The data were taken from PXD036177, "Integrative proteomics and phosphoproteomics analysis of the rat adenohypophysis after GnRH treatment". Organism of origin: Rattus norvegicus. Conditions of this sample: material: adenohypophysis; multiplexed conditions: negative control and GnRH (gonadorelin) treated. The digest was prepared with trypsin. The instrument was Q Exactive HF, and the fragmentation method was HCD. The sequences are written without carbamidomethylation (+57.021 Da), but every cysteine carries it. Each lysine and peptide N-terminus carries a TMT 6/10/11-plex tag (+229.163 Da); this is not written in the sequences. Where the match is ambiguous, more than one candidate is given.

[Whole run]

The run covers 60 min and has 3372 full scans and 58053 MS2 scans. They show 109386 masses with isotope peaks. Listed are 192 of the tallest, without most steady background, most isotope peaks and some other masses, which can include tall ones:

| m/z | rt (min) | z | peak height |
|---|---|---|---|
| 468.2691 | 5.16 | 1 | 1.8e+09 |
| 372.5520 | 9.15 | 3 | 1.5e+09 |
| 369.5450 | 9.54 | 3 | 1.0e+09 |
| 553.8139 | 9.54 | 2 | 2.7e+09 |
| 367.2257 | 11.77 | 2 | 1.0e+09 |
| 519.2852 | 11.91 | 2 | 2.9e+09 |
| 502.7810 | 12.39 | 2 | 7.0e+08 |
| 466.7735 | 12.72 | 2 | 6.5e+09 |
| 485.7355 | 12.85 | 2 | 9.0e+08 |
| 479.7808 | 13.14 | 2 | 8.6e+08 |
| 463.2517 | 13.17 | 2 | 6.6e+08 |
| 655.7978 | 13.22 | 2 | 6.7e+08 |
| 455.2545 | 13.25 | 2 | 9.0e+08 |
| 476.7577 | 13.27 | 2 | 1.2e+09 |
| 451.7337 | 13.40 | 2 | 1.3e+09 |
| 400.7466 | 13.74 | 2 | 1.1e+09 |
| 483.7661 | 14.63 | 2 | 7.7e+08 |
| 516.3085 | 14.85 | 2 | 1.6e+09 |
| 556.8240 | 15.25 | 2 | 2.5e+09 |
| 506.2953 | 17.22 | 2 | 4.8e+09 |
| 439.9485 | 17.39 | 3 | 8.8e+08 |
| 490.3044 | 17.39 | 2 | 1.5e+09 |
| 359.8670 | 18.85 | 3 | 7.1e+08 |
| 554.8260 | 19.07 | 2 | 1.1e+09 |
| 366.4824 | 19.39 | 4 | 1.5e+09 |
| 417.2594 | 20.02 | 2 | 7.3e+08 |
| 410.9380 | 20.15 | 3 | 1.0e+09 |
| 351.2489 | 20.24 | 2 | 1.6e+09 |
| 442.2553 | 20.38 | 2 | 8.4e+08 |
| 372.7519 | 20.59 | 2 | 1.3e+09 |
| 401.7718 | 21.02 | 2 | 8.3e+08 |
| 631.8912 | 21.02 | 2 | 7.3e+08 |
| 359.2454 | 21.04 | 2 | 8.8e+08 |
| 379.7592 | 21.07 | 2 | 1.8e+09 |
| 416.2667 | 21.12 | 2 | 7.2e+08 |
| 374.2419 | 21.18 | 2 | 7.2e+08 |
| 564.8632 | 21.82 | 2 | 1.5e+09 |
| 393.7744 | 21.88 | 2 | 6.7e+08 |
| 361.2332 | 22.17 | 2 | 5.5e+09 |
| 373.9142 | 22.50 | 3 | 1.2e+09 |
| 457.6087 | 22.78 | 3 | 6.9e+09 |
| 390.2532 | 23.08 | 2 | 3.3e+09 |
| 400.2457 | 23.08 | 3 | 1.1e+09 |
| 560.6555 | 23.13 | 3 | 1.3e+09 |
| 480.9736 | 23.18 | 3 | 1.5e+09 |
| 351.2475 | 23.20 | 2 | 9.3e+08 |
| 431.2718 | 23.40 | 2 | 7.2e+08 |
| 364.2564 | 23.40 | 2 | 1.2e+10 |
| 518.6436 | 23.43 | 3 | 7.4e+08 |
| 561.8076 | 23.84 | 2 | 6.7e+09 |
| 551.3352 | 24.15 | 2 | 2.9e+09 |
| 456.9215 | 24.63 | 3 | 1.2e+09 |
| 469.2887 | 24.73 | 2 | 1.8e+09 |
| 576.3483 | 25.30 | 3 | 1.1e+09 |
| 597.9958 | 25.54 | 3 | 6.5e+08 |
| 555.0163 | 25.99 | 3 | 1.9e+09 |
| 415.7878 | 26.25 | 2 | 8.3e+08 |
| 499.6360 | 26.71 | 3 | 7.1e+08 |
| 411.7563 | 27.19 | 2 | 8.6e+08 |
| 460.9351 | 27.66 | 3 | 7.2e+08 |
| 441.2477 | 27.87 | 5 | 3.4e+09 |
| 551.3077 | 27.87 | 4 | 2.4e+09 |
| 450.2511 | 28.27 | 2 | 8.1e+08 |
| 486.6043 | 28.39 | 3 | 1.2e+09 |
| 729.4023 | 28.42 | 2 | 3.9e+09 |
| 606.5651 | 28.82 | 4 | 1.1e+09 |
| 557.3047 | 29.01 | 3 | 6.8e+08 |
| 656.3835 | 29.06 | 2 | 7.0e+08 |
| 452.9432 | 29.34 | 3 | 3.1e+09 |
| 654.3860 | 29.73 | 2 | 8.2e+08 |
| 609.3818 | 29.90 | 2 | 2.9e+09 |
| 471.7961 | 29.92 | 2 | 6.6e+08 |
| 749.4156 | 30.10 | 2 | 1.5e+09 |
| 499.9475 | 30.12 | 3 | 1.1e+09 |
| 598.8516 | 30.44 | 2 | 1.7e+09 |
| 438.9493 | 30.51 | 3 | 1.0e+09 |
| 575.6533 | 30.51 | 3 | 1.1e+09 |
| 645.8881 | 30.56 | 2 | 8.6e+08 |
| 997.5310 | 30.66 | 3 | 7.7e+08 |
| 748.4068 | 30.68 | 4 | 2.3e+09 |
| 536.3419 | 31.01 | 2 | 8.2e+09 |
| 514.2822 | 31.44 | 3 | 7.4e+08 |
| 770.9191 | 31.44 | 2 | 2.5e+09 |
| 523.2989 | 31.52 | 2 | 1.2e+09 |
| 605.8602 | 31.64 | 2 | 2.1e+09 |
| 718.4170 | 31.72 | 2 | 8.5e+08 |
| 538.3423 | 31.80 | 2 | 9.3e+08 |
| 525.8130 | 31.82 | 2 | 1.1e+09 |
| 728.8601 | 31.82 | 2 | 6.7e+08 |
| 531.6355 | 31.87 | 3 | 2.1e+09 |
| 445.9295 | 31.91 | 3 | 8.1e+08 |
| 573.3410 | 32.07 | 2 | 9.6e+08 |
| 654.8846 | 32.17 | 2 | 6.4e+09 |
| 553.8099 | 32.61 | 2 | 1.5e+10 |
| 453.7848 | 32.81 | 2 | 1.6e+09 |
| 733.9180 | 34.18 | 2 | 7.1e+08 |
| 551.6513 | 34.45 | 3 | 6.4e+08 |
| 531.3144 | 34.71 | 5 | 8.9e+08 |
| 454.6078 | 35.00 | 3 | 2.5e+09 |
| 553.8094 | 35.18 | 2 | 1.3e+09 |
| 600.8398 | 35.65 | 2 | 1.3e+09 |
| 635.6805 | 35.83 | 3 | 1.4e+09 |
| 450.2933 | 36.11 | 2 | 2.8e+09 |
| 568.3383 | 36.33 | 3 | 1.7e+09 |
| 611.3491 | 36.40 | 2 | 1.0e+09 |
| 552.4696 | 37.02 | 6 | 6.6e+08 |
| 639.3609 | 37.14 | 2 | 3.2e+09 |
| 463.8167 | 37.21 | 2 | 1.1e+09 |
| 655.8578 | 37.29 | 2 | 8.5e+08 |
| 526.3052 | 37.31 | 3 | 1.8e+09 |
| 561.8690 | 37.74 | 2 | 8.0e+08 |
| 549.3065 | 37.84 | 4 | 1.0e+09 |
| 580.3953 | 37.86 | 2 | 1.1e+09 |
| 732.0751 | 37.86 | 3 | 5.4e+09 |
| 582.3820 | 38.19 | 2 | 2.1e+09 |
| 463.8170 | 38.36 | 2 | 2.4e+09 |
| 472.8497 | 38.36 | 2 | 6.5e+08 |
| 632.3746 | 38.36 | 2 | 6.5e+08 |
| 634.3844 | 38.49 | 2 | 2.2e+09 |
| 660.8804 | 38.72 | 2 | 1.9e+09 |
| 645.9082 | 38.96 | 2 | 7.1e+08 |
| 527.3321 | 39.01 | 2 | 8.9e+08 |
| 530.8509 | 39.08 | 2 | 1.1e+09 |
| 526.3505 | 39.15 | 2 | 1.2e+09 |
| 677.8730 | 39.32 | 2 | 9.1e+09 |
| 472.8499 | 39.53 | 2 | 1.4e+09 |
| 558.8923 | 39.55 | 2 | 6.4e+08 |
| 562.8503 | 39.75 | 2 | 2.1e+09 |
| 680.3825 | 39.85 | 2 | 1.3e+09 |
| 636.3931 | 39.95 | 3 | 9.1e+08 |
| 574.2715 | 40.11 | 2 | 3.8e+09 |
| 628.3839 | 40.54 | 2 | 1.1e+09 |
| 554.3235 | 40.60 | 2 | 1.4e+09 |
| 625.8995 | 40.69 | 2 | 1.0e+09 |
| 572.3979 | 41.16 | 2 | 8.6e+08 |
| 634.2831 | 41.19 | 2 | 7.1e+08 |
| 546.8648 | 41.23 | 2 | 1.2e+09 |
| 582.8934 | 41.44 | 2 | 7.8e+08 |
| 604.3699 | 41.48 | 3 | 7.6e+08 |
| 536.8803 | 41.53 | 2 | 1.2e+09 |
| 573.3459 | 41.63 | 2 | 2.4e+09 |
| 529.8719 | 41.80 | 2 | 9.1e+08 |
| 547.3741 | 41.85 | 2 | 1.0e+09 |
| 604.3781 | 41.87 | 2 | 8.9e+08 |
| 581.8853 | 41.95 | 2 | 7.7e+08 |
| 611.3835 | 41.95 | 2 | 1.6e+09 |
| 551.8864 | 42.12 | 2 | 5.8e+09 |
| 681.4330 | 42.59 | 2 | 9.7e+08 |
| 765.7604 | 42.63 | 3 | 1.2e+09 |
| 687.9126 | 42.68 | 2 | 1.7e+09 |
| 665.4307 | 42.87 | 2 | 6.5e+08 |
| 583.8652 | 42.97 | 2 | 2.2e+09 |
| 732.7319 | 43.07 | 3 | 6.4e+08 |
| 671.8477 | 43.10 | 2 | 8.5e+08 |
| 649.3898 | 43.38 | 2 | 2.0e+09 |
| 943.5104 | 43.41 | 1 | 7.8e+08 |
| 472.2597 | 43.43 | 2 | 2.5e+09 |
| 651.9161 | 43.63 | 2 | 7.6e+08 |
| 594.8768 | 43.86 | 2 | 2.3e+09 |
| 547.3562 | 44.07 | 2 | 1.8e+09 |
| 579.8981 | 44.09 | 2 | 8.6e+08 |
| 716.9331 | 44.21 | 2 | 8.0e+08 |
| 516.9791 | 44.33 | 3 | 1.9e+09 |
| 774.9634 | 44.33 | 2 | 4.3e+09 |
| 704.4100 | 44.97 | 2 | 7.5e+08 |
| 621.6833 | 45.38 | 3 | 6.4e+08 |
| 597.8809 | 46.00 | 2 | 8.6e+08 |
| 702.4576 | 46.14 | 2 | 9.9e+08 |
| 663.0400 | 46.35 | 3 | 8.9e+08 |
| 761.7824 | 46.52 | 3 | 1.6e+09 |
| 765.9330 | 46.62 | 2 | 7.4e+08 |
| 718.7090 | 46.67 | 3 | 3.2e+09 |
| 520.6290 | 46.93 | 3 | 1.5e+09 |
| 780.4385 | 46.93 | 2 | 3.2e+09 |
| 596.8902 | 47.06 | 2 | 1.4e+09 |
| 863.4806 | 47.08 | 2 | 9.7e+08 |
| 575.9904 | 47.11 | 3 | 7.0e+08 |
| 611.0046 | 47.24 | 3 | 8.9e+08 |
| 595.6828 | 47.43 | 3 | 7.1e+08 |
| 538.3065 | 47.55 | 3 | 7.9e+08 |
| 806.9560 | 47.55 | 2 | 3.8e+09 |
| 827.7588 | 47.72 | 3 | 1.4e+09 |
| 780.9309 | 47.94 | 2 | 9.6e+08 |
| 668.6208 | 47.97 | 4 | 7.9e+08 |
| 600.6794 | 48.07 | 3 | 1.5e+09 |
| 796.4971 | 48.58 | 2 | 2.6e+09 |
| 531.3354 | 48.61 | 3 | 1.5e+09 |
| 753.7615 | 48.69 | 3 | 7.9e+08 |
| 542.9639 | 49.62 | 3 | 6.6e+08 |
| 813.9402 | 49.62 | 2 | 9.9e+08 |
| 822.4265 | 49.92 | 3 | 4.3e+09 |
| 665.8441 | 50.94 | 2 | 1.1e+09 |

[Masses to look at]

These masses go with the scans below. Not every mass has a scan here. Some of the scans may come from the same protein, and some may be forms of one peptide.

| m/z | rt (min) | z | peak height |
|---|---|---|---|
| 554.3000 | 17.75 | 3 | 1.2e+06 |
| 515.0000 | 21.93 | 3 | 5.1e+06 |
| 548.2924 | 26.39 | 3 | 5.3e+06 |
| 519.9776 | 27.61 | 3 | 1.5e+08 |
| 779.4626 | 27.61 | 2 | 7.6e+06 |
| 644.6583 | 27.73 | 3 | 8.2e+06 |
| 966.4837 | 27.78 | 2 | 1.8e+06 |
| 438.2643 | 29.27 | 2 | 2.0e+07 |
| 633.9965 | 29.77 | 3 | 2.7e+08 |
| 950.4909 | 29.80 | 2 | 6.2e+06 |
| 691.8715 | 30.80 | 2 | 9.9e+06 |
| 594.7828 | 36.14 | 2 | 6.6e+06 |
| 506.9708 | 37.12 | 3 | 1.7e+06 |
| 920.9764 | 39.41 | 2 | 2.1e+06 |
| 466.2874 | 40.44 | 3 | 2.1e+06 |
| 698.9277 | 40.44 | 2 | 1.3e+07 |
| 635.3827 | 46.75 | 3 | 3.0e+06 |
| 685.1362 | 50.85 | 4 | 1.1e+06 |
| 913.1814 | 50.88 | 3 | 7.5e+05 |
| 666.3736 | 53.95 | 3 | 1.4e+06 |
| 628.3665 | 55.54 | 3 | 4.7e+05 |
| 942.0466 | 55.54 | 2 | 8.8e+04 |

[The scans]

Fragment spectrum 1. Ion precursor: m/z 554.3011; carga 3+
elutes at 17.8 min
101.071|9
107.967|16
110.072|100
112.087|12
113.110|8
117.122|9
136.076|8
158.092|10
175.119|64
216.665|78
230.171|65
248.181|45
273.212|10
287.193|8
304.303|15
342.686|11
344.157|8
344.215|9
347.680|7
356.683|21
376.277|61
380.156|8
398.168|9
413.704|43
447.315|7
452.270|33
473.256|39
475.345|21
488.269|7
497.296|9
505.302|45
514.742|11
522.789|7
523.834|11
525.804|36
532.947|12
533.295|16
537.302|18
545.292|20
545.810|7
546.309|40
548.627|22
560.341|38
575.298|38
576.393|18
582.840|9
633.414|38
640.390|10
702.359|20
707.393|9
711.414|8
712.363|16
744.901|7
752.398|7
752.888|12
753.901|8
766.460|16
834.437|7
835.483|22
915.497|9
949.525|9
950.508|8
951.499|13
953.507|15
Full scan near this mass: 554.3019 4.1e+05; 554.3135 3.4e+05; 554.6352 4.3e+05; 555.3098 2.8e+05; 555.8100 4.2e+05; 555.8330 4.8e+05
Peptide call: GGSGSHNW(+15.99)GTVK
Est. probability: 0.90
From: SERPINE1 mRNA-binding protein 1 (Serbp1, Q6AXS5)
Ion assignments:
110.072,immonium H
230.171,intact tag
376.277,y1
413.704,b7++
633.414,y4
575.298,b5
548.627,parent-NH3+++
835.483,y5
356.683,b6++
475.345,y2
576.393,y3
712.363,b6
514.742,b8++
344.215,b2
949.525,y6
287.193,b1
347.680,b6-H2O++
488.269,b4

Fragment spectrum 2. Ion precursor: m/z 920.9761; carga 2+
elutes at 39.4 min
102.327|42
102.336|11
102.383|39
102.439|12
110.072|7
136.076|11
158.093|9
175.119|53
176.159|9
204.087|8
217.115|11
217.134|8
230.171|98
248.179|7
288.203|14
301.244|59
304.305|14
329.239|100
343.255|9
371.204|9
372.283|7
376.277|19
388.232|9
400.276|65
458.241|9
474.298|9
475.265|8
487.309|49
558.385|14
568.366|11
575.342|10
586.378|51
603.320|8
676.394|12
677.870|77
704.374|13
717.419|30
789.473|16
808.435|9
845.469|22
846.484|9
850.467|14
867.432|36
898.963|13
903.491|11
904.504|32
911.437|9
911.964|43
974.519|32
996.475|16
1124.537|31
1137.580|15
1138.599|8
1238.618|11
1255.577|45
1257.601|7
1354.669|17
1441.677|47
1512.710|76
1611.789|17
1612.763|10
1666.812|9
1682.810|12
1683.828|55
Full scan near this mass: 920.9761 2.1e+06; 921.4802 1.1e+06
Peptide call: unknown

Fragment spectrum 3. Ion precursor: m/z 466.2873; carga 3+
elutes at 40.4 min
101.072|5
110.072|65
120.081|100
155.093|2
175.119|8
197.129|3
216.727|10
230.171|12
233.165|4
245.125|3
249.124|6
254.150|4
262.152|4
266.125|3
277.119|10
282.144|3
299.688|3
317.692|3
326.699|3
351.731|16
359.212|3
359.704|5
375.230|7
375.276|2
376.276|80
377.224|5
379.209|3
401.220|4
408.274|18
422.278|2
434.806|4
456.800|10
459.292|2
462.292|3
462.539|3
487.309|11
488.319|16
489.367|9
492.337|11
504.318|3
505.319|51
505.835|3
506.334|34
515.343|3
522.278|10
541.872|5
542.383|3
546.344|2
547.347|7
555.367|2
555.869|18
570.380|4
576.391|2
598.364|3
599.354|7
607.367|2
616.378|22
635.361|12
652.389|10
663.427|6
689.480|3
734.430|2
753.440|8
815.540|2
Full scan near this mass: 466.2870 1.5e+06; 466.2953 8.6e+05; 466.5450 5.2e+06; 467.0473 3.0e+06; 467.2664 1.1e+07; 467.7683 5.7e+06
Peptide call: EYIVSSLK
Est. probability: 0.99
From: Sialin (Slc17a5, Q5Q0U0)
Ion assignments:
376.276,y1
230.171,intact tag
635.361,b3
522.278,b2
489.367,y2
663.427,y4
359.212,b1
734.430,b4
576.391,y3
607.367,a3
Likely interfering peptide: KDIPVVHQLLSR/4 at m/z 466.54, with y1 175.119, y2 262.152, y4 488.319, y5 616.378, y6 753.440, b3 815.540

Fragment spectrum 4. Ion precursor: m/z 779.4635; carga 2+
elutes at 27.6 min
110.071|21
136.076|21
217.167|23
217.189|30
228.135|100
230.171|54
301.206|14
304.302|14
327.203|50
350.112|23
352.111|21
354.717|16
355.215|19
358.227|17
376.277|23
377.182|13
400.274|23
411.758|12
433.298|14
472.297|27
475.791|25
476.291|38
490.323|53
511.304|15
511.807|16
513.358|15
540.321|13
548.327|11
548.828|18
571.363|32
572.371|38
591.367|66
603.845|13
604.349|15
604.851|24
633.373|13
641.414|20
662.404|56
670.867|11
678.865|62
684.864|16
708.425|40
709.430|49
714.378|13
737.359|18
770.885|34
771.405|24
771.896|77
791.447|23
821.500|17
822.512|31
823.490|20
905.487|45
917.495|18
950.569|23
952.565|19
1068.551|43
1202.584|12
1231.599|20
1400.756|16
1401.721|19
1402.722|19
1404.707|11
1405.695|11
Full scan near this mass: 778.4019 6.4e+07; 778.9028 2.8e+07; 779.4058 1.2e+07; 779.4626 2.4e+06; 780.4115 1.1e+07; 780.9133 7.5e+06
Peptide call: AVIQHFQEK
Est. probability: 0.90
From: Amyloid-beta precursor protein (App, P08592)
Ion assignments:
230.171,intact tag
376.277,y1
400.274,b2
110.071,immonium H
641.414,b4
917.495,y5
513.358,b3
301.206,b1
633.373,y3

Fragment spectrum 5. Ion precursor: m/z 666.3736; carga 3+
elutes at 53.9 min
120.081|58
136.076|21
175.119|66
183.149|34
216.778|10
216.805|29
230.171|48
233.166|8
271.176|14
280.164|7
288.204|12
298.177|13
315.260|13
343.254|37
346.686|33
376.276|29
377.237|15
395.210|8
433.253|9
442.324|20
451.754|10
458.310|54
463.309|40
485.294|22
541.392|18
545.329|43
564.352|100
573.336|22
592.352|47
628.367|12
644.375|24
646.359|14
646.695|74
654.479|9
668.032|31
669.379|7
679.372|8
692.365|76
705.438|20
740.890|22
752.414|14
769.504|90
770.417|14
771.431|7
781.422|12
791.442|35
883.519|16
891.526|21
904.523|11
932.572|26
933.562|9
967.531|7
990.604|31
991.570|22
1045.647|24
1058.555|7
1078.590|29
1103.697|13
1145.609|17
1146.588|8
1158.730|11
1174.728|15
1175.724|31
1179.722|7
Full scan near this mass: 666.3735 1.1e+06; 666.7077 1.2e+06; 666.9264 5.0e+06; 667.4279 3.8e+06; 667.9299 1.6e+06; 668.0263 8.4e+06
Peptide call: PSAPSTLFDFLESK
Est. probability: 0.99
From: Tudor domain-containing protein 3 (Tdrd3, A0A8I6A6B7)
Ion assignments:
120.081,immonium F
230.171,intact tag
592.352,y3
463.309,y2
376.276,y1
485.294,b3
705.438,y4
1145.609,b9
883.519,b7
770.417,b6
752.414,b6-H2O
967.531,y6
669.379,b5

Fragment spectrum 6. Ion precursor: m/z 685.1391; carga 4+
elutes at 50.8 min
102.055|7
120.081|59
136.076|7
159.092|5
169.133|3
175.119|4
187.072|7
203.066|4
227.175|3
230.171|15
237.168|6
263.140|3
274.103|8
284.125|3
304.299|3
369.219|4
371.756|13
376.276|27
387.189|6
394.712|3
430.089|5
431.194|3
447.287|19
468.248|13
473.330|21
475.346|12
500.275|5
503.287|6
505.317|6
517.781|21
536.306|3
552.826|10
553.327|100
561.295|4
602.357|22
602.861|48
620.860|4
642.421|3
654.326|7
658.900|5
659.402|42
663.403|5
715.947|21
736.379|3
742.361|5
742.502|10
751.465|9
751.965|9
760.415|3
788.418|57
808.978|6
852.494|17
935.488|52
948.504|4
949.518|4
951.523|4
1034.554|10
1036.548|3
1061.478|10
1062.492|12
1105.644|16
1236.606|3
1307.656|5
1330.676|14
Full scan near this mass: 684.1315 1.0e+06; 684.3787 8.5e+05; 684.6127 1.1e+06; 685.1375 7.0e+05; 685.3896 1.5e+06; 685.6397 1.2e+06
Peptide call: CLVGEFVSDALLVPDKCK
Est. probability: 0.99
From: Amyloid-beta precursor protein (App, P08592)
Ion assignments:
553.327,y5++
120.081,immonium F
788.418,b5
935.488,b6
602.861,y6++
659.402,y7++
376.276,y1
602.357,b3
715.947,y8++
447.287,y3++
852.494,y11++
1105.644,y5
230.171,intact tag
1034.554,b7
751.965,y9++ iso1
751.465,y9++
274.103,internal SDA
187.072,internal GE
102.055,immonium E
503.287,b2
808.978,y10++
387.189,internal SDAL
1307.656,b10
203.066,internal SD
369.219,y5+++
536.306,y2
227.175,internal LL
1236.606,b9

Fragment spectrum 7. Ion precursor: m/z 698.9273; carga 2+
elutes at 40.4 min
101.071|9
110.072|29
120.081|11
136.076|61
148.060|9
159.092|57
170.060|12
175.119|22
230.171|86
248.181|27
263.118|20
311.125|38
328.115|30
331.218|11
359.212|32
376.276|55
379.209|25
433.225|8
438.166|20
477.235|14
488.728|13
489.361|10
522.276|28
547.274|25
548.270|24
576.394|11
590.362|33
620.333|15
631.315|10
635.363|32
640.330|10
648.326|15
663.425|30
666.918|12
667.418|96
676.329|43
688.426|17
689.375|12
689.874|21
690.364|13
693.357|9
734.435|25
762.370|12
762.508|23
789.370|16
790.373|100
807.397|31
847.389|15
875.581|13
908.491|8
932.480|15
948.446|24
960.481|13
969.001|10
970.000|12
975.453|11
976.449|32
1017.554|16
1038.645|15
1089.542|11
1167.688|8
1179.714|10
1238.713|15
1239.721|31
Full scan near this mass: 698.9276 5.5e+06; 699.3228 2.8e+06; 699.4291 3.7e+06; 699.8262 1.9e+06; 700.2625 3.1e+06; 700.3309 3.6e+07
Same neutral mass as scan 3, in a different charge state and at about the same time. The peaks in common include scan 3's b1, b2, b3, b4, y1, y2, y3 and y4.
Peptide call: EYIVSSLK
Est. probability: 0.99
From: Sialin (Slc17a5, Q5Q0U0)
Ion assignments:
230.171,intact tag
136.076,immonium Y
376.276,y1
359.212,b1
635.363,b3
663.425,y4
522.276,b2
734.435,b4
1038.645,y7
875.581,y6
576.394,y3
331.218,a1
489.361,y2
908.491,b6

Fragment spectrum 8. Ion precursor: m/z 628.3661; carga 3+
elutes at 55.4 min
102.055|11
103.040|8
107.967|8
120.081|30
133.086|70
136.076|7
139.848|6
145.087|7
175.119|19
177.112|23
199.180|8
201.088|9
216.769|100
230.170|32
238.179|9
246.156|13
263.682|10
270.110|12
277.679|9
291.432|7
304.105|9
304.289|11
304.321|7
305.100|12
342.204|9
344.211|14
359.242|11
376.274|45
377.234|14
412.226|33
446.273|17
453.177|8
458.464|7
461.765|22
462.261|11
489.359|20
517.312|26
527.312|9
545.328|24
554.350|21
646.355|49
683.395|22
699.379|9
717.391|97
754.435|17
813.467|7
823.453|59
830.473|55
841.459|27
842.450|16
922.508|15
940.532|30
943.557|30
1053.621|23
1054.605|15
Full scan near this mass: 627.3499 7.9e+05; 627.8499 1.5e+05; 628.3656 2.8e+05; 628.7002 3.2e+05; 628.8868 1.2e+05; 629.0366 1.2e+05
Peptide call: NPIEASVLLAEASLAR
Est. probability: 0.99
From: PAN2-PAN3 deadenylation complex catalytic subunit Pan2 (Pan2, Q6IE70)
Ion assignments:
717.391,y7
823.453,b6-H2O
830.473,y8
646.355,y6
230.170,intact tag
943.557,y9
940.532,b7
841.459,b6
517.312,y5
1053.621,b8
683.395,b4
554.350,b3
175.119,y1
754.435,b5
446.273,y4
344.211,b1
246.156,y2
359.242,y3
102.055,immonium E
699.379,y7-H2O
201.088,internal EA
813.467,a6

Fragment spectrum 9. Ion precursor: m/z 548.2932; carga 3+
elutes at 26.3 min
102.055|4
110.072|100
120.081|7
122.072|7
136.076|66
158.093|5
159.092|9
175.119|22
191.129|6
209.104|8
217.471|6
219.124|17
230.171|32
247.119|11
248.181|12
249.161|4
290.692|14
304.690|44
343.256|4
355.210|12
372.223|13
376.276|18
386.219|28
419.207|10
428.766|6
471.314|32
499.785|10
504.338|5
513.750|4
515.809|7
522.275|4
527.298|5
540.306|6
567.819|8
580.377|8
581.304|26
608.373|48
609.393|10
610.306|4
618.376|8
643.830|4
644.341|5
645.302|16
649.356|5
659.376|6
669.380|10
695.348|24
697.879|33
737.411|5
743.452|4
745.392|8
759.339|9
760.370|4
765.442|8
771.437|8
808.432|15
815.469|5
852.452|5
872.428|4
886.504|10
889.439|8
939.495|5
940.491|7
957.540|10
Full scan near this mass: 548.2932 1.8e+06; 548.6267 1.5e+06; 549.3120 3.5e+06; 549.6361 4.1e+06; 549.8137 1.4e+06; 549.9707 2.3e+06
Peptide call: LQHYINPEPM(+15.99)R
Est. probability: 0.99
From: GPI-N-acetylgalactosamine transferase PGAP4 (Pgap4, Q5EB73)
Ion assignments:
110.072,immonium H
136.076,immonium Y
608.373,b3
304.690,b3++
471.314,b2
230.171,intact tag
386.219,b4++
581.304,y5-CH4SO
695.348,y6-CH4SO
175.119,y1
645.302,y5
808.432,y7-CH4SO
355.210,y3-CH4SO
499.785,b6++
419.207,y3
759.339,y6
771.437,b4
580.377,a3
158.093,y1-NH3
872.428,y7
343.256,b1
102.055,immonium E

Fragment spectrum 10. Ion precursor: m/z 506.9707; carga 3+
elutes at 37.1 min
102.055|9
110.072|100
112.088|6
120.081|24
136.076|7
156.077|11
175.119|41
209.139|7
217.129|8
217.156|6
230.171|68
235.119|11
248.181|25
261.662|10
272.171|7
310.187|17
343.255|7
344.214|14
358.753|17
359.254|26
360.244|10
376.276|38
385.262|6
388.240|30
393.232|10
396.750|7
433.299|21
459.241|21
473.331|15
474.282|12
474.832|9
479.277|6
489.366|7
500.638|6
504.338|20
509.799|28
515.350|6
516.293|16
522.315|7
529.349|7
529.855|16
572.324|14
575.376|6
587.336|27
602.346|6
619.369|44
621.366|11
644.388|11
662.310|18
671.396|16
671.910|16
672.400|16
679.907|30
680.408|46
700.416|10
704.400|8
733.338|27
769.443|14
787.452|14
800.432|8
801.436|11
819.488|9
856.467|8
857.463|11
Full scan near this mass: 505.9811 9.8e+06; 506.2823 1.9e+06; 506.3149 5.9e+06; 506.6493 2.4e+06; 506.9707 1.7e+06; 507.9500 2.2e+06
Peptide call: SQAALSLPHLPR
Est. probability: 0.98
From: C2 calcium-dependent domain containing 4A (C2cd4a, F1LTT8)
Ion assignments:
110.072,immonium H
230.171,intact tag
619.369,y5
175.119,y1
587.336,b4
310.187,y5++
516.293,b3
787.452,b6
769.443,b6-H2O
261.662,y4++
700.416,b5
819.488,y7
522.315,y4
272.171,y2
602.346,y5-NH3
385.262,y3
112.088,immonium R-NH3

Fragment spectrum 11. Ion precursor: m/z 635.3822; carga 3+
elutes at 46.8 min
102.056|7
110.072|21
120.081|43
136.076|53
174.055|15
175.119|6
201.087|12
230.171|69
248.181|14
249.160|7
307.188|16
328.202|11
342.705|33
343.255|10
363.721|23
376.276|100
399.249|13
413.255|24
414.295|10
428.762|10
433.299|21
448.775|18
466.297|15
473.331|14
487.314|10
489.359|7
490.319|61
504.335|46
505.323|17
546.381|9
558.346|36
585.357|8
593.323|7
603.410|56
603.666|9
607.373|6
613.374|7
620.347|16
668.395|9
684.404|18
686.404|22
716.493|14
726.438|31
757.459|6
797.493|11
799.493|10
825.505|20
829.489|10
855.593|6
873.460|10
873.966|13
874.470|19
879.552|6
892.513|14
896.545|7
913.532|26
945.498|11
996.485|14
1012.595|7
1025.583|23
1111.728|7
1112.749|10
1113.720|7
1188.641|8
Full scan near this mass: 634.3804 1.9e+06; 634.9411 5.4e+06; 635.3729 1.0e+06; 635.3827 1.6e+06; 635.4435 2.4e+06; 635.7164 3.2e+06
Peptide call: SLQPAVAEYIVQK
Est. probability: 0.99
From: Histone-lysine N-methyltransferase (Suv39h2, A0ABK0LW82)
Ion assignments:
376.276,y1
230.171,intact tag
603.410,y3
136.076,immonium Y
504.335,y2
558.346,b3
726.438,b5
1025.583,b8
825.505,b6
716.493,y4
487.314,y2-NH3
1188.641,b9
102.056,immonium E
896.545,b7
879.552,y5

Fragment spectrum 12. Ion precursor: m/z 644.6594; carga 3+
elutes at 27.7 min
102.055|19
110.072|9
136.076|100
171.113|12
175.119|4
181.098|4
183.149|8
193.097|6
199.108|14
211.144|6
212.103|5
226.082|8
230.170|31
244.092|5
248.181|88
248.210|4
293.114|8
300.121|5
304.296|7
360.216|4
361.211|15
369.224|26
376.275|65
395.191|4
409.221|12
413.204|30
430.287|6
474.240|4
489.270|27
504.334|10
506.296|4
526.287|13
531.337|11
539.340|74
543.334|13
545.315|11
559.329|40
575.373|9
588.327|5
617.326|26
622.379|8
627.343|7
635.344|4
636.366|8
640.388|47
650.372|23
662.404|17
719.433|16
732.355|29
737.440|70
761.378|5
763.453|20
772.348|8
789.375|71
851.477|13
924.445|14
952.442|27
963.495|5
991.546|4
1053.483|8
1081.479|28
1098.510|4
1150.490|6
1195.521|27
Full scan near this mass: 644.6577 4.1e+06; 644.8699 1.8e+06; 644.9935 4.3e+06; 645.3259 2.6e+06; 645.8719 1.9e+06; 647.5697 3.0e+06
Peptide call: MQQN(+0.98)GYENPTYK
Est. probability: 0.99
From: Amyloid-beta precursor protein (App, P08592)
Ion assignments:
136.076,immonium Y
539.340,y2
789.375,b5
737.440,y4
376.275,y1
640.388,y3
230.170,intact tag
732.355,b4
1081.479,b7
952.442,b6
1195.521,b8
489.270,b2
617.326,b3
369.224,y4++
102.055,immonium E
719.433,y4-H2O
361.211,b1
199.108,internal PT
924.445,a6
851.477,y5
171.113,internal PT-CO
1053.483,a7
772.348,b5-NH3
622.379,y3-H2O
293.114,internal YE
244.092,internal QN(+0.98)
761.378,a5
212.103,internal NP
963.495,y6-NH3
360.216,y4-H2O++
181.098,internal PT-H2O

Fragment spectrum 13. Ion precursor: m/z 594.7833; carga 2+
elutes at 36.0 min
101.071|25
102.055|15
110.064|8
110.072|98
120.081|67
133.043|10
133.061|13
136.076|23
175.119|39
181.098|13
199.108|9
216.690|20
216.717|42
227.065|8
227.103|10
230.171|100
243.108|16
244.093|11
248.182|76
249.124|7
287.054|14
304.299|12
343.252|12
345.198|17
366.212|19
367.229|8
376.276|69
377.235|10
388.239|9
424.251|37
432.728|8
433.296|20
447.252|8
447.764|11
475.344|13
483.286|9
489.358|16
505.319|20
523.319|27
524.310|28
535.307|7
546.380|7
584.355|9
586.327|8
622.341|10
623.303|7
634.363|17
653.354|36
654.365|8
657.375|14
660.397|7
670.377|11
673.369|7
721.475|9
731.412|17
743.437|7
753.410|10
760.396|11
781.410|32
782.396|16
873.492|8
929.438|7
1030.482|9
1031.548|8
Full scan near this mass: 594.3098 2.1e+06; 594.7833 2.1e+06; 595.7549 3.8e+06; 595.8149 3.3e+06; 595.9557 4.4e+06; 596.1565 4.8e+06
Peptide call: FFEQM(+15.99)QN
Est. probability: 0.98
From: Amyloid-beta precursor protein (App, P08592)
Ion assignments:
230.171,intact tag
120.081,immonium F
653.354,b3
781.410,b4
524.310,b2
101.071,immonium Q
243.108,y2-H2O
102.055,immonium E
133.061,y1
244.093,y2-NH3
377.235,b1
753.410,a4

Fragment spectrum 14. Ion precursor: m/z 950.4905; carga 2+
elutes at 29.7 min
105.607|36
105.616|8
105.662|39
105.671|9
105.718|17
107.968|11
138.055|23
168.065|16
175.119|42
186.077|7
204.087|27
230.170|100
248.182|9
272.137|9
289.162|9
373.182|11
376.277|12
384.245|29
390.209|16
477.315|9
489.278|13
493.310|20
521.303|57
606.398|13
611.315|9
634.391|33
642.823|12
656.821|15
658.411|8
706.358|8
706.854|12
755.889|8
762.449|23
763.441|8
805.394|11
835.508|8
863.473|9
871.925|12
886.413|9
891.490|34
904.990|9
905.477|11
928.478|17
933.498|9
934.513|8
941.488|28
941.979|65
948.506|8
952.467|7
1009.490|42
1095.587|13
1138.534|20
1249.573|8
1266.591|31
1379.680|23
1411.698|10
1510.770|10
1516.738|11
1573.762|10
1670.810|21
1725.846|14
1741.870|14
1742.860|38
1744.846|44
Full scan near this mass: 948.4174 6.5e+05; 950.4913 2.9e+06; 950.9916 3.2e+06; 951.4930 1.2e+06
Peptide call: PGHLQEGFGCVVTNR
Est. probability: 0.99
From: SERPINE1 mRNA-binding protein 1 (Serbp1, Q6AXS5)
Ion assignments:
230.170,intact tag
941.979,parent-NH3++
521.303,b3
1009.490,y9
175.119,y1
891.490,b6
634.391,b4
1266.591,y11
384.245,b2
941.488,parent-H2O++
1379.680,y12
762.449,b5
1138.534,y10
493.310,a3
390.209,y3
656.821,b10++
1725.846,b14
606.398,a4
489.278,y4
1095.587,b8
706.854,b11++ iso1
1516.738,y13
373.182,y3-NH3
805.394,y7
1411.698,b11
1510.770,b12
1573.762,y14
289.162,y2
272.137,y2-NH3
706.358,b11++
948.506,b7
1249.573,y11-NH3
755.889,b12++
952.467,y8

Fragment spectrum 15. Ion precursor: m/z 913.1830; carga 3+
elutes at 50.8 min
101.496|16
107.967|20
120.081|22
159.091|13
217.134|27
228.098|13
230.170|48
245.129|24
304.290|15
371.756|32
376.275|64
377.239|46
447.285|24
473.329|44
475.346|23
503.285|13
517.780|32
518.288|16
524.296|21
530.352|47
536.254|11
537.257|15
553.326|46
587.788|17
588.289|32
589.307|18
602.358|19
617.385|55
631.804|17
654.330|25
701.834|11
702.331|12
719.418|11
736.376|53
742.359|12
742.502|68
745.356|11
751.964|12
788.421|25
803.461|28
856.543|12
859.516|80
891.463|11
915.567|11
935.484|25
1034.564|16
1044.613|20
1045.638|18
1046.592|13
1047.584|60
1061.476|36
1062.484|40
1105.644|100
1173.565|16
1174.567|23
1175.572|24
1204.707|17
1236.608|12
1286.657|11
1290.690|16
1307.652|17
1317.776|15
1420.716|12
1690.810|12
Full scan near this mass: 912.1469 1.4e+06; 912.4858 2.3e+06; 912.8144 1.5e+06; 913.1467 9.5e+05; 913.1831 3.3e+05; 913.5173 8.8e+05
The same neutral mass as scan 6, at another charge and at about the same time. The peaks in common include that scan's b6, b7, b9, b10, y1, y3++, y5 and y5++.
Peptide call: CLVGEFVSDALLVPDKCK
Est. probability: 0.99
From: Amyloid-beta precursor protein (App, P08592)
Ion assignments:
1105.644,y5
376.275,y1
230.170,intact tag
553.326,y5++
935.484,b6
788.421,b5
447.285,y3++
120.081,immonium F
602.358,b3
1307.652,b10
1204.707,y6
1034.564,b7
1317.776,y7
503.285,b2
1236.608,b9
1420.716,b11

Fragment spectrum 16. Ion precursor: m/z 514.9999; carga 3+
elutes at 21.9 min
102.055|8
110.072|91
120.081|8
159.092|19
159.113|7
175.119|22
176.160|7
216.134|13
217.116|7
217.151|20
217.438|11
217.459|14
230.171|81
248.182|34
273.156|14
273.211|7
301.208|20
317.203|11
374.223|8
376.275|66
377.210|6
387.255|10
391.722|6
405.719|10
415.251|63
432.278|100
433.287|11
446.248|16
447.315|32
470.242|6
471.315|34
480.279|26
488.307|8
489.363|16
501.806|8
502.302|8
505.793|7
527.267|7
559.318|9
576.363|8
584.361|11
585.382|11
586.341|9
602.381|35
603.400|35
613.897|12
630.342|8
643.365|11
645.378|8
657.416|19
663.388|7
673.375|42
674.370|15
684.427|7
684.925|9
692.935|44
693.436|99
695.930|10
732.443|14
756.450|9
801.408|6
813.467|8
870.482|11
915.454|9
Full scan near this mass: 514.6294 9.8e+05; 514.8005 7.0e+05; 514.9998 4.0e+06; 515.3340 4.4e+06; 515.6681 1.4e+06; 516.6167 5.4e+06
Peptide call: SGPIKPEK
Est. probability: 0.90
From: Tudor domain-containing protein 3 (Tdrd3, A0A8I6A6B7)
Ion assignments:
230.171,intact tag
376.275,y1
471.315,b5++
613.897,y7++
584.361,b4
317.203,b1
585.382,y6++
102.055,immonium E
374.223,b2

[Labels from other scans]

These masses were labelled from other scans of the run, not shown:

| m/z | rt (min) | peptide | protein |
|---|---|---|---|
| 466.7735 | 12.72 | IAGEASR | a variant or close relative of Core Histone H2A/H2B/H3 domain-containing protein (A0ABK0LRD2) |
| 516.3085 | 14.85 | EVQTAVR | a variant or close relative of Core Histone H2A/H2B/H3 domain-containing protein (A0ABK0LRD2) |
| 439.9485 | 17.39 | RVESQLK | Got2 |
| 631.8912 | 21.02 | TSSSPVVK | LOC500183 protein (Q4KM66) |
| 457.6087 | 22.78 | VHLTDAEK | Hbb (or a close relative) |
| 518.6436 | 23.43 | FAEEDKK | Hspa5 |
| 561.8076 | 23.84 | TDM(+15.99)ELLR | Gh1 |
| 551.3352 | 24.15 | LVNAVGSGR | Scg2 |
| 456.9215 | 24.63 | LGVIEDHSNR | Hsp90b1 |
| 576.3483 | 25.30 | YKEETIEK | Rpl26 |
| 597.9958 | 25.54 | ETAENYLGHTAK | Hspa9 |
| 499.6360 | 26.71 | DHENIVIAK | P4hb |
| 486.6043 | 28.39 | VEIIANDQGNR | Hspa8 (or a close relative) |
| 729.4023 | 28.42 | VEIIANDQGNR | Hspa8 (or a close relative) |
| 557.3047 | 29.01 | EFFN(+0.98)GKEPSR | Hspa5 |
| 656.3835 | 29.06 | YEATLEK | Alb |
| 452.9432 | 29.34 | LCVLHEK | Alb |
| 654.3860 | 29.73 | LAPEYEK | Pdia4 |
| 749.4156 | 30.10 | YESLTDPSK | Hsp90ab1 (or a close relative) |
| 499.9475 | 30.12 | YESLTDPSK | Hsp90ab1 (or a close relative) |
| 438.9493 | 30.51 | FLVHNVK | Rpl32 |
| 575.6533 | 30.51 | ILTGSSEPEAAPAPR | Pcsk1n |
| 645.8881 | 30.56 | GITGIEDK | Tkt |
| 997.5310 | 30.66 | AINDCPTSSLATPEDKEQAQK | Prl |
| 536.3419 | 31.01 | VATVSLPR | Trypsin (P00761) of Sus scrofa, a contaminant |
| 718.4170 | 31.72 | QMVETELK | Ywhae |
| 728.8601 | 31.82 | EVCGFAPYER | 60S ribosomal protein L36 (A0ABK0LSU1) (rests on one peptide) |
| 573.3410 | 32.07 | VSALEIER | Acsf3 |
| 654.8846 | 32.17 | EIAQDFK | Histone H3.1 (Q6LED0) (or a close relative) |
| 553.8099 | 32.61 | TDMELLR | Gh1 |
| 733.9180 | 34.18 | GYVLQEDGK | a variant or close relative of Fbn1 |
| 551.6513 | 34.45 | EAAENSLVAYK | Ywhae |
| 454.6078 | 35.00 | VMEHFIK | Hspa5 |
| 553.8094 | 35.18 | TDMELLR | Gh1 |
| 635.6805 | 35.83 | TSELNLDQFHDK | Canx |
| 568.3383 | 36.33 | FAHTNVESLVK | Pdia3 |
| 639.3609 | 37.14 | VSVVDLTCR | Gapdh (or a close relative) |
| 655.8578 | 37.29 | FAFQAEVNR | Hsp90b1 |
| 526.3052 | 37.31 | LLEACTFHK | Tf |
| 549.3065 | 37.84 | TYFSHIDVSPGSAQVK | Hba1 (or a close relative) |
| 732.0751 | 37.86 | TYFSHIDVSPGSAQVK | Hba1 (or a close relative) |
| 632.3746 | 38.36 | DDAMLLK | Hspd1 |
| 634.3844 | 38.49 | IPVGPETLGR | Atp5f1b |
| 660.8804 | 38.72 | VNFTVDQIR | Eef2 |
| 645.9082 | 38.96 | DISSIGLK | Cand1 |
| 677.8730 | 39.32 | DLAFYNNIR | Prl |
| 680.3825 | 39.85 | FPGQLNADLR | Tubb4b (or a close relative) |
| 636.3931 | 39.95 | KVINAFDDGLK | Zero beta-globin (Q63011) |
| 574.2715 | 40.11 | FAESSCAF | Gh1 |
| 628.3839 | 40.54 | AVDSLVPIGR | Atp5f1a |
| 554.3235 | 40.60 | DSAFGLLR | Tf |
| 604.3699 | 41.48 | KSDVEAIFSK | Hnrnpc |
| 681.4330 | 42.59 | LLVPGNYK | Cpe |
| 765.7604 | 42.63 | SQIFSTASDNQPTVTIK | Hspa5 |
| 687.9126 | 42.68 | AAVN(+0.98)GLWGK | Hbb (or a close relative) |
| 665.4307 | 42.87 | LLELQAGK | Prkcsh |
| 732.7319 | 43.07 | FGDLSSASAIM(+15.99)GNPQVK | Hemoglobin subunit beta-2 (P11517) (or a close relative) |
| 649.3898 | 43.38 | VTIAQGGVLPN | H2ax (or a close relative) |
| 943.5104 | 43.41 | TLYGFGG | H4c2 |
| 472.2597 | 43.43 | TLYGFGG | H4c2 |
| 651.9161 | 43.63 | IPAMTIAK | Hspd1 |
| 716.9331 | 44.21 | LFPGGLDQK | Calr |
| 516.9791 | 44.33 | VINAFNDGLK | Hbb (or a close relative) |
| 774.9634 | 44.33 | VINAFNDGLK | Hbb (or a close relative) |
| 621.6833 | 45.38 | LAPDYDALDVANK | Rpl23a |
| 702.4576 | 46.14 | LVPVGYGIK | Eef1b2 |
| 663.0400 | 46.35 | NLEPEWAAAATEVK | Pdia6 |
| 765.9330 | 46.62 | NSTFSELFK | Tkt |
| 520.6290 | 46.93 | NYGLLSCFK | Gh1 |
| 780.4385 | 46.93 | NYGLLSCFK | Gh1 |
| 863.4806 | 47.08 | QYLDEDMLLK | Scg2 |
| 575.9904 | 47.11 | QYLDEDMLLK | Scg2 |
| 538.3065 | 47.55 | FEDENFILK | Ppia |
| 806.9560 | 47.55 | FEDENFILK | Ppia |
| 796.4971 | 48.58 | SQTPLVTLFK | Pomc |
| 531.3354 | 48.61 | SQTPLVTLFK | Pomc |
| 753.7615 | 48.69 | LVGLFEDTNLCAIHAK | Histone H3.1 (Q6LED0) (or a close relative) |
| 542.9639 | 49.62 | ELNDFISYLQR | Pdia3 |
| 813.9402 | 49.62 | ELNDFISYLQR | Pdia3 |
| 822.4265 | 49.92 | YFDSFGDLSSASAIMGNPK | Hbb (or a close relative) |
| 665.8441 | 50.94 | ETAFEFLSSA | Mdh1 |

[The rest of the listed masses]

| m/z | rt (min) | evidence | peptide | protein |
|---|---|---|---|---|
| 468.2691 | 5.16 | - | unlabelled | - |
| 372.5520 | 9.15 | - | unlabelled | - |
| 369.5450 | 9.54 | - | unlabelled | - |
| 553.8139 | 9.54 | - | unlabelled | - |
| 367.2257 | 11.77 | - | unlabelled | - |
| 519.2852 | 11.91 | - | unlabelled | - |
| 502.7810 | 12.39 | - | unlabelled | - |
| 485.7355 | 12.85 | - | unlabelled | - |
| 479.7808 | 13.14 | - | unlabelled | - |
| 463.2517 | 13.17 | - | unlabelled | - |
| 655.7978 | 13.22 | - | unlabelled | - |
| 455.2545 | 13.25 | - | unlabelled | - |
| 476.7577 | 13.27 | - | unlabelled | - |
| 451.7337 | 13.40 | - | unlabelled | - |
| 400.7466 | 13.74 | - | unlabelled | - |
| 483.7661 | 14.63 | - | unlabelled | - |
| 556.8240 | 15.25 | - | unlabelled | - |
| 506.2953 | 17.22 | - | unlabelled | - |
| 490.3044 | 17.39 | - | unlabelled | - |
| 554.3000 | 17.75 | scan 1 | GGSGSHNW(+15.99)GTVK | Serbp1 |
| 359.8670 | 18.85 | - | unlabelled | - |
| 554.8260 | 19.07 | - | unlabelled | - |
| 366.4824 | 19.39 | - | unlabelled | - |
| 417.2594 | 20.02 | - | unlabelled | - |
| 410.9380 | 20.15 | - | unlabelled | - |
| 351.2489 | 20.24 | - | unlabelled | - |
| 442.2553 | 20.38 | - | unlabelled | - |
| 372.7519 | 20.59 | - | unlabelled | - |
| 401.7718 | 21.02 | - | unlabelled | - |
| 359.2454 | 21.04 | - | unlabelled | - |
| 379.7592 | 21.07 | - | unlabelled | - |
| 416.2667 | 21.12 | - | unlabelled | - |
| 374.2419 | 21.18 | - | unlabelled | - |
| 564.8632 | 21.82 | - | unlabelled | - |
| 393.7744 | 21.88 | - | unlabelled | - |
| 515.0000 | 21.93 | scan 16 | SGPIKPEK | Tdrd3 |
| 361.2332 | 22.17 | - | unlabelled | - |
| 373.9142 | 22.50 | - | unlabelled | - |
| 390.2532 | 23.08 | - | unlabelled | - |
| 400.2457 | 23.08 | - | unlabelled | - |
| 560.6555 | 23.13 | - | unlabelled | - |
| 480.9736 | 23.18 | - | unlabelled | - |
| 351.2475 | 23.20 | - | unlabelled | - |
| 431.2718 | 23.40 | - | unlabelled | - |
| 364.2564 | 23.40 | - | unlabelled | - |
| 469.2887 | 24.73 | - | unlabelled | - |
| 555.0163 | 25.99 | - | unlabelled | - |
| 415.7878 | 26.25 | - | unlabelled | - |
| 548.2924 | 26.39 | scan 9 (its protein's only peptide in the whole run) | LQHYINPEPM(+15.99)R | Pgap4 (rests on one peptide) |
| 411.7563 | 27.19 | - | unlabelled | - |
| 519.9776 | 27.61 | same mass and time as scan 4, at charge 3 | AVIQHFQEK | App |
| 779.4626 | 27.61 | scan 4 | AVIQHFQEK | App |
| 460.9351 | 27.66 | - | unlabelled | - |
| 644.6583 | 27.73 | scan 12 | MQQN(+0.98)GYENPTYK | App |
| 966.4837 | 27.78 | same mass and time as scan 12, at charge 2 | MQQN(+0.98)GYENPTYK | App |
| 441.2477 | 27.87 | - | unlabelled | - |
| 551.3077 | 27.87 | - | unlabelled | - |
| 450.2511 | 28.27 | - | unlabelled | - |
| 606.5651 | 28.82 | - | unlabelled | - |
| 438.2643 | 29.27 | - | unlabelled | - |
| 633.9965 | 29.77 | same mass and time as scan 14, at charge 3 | PGHLQEGFGCVVTNR | Serbp1 |
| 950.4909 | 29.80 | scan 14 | PGHLQEGFGCVVTNR | Serbp1 |
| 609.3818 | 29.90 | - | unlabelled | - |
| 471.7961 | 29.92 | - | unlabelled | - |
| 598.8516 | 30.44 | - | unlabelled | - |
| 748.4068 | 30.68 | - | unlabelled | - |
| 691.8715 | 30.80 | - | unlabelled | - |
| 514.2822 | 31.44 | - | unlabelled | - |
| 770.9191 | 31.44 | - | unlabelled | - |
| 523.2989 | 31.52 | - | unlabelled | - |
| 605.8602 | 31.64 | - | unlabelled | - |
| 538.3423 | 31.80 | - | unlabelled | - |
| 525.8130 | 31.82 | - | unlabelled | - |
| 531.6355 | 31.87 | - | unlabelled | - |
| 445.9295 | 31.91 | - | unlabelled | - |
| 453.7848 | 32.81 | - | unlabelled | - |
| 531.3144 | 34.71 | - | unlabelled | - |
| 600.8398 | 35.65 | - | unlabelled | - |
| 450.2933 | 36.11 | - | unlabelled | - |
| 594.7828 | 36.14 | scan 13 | FFEQM(+15.99)QN | App |
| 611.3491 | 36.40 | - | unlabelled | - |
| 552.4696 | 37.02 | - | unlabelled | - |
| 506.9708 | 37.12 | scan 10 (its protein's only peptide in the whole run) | SQAALSLPHLPR | C2cd4a (rests on one peptide) |
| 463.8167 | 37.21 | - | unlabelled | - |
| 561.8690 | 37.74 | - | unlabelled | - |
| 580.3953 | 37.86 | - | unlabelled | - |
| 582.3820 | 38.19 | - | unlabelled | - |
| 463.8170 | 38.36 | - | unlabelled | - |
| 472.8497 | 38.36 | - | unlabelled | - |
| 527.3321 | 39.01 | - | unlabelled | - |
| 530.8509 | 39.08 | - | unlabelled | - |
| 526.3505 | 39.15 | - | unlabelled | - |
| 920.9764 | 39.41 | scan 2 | unlabelled | - |
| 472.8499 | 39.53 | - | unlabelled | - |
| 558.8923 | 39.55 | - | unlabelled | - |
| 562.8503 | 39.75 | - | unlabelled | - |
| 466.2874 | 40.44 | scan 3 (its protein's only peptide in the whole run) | EYIVSSLK | Slc17a5 (rests on one peptide) |
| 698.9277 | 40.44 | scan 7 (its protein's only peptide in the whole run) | EYIVSSLK | Slc17a5 (rests on one peptide) |
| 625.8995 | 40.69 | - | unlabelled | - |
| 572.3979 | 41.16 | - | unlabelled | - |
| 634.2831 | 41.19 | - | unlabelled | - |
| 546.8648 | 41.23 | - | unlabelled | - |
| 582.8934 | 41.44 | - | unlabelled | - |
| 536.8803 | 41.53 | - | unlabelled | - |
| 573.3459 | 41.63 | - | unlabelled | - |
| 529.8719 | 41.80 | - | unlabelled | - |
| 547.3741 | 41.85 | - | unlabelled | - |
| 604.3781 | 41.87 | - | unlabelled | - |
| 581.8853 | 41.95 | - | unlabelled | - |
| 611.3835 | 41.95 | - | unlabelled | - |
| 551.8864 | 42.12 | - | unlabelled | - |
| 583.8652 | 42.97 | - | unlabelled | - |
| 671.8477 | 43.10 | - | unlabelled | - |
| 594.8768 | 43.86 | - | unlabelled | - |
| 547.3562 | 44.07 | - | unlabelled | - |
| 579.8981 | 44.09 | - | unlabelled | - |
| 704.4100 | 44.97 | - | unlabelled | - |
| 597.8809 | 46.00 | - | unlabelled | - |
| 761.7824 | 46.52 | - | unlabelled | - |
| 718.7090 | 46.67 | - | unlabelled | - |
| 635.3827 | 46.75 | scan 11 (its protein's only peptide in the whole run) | SLQPAVAEYIVQK | Suv39h2 (rests on one peptide) |
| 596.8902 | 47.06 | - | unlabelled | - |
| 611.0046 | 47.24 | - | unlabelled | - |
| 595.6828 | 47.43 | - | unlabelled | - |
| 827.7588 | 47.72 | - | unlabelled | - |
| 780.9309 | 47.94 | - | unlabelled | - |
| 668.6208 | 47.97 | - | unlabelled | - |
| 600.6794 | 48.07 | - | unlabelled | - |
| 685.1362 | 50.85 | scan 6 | CLVGEFVSDALLVPDKCK | App |
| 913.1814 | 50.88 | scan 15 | CLVGEFVSDALLVPDKCK | App |
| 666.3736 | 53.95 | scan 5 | PSAPSTLFDFLESK | Tdrd3 |
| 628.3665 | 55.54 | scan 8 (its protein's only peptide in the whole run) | NPIEASVLLAEASLAR | Pan2 (rests on one peptide) |
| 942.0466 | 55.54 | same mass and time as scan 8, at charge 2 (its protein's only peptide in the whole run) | NPIEASVLLAEASLAR | Pan2 (rests on one peptide) |

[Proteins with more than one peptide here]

- Scans 1 and 14: 2 peptides of SERPINE1 mRNA-binding protein 1 (Serbp1, Q6AXS5). These scans cover residues 2-16 and 217-228 of its 407 residues.
- Scans 4, 6, 12, 13 and 15: 4 peptides of Amyloid-beta precursor protein (App, P08592). These scans cover residues 117-134, 430-438 and 752-770 of its 770 residues.
- Scans 5 and 16: 2 peptides of Tudor domain-containing protein 3 (Tdrd3, A0A8I6A6B7). These scans cover residues 360-373 and 628-635 of its 732 residues.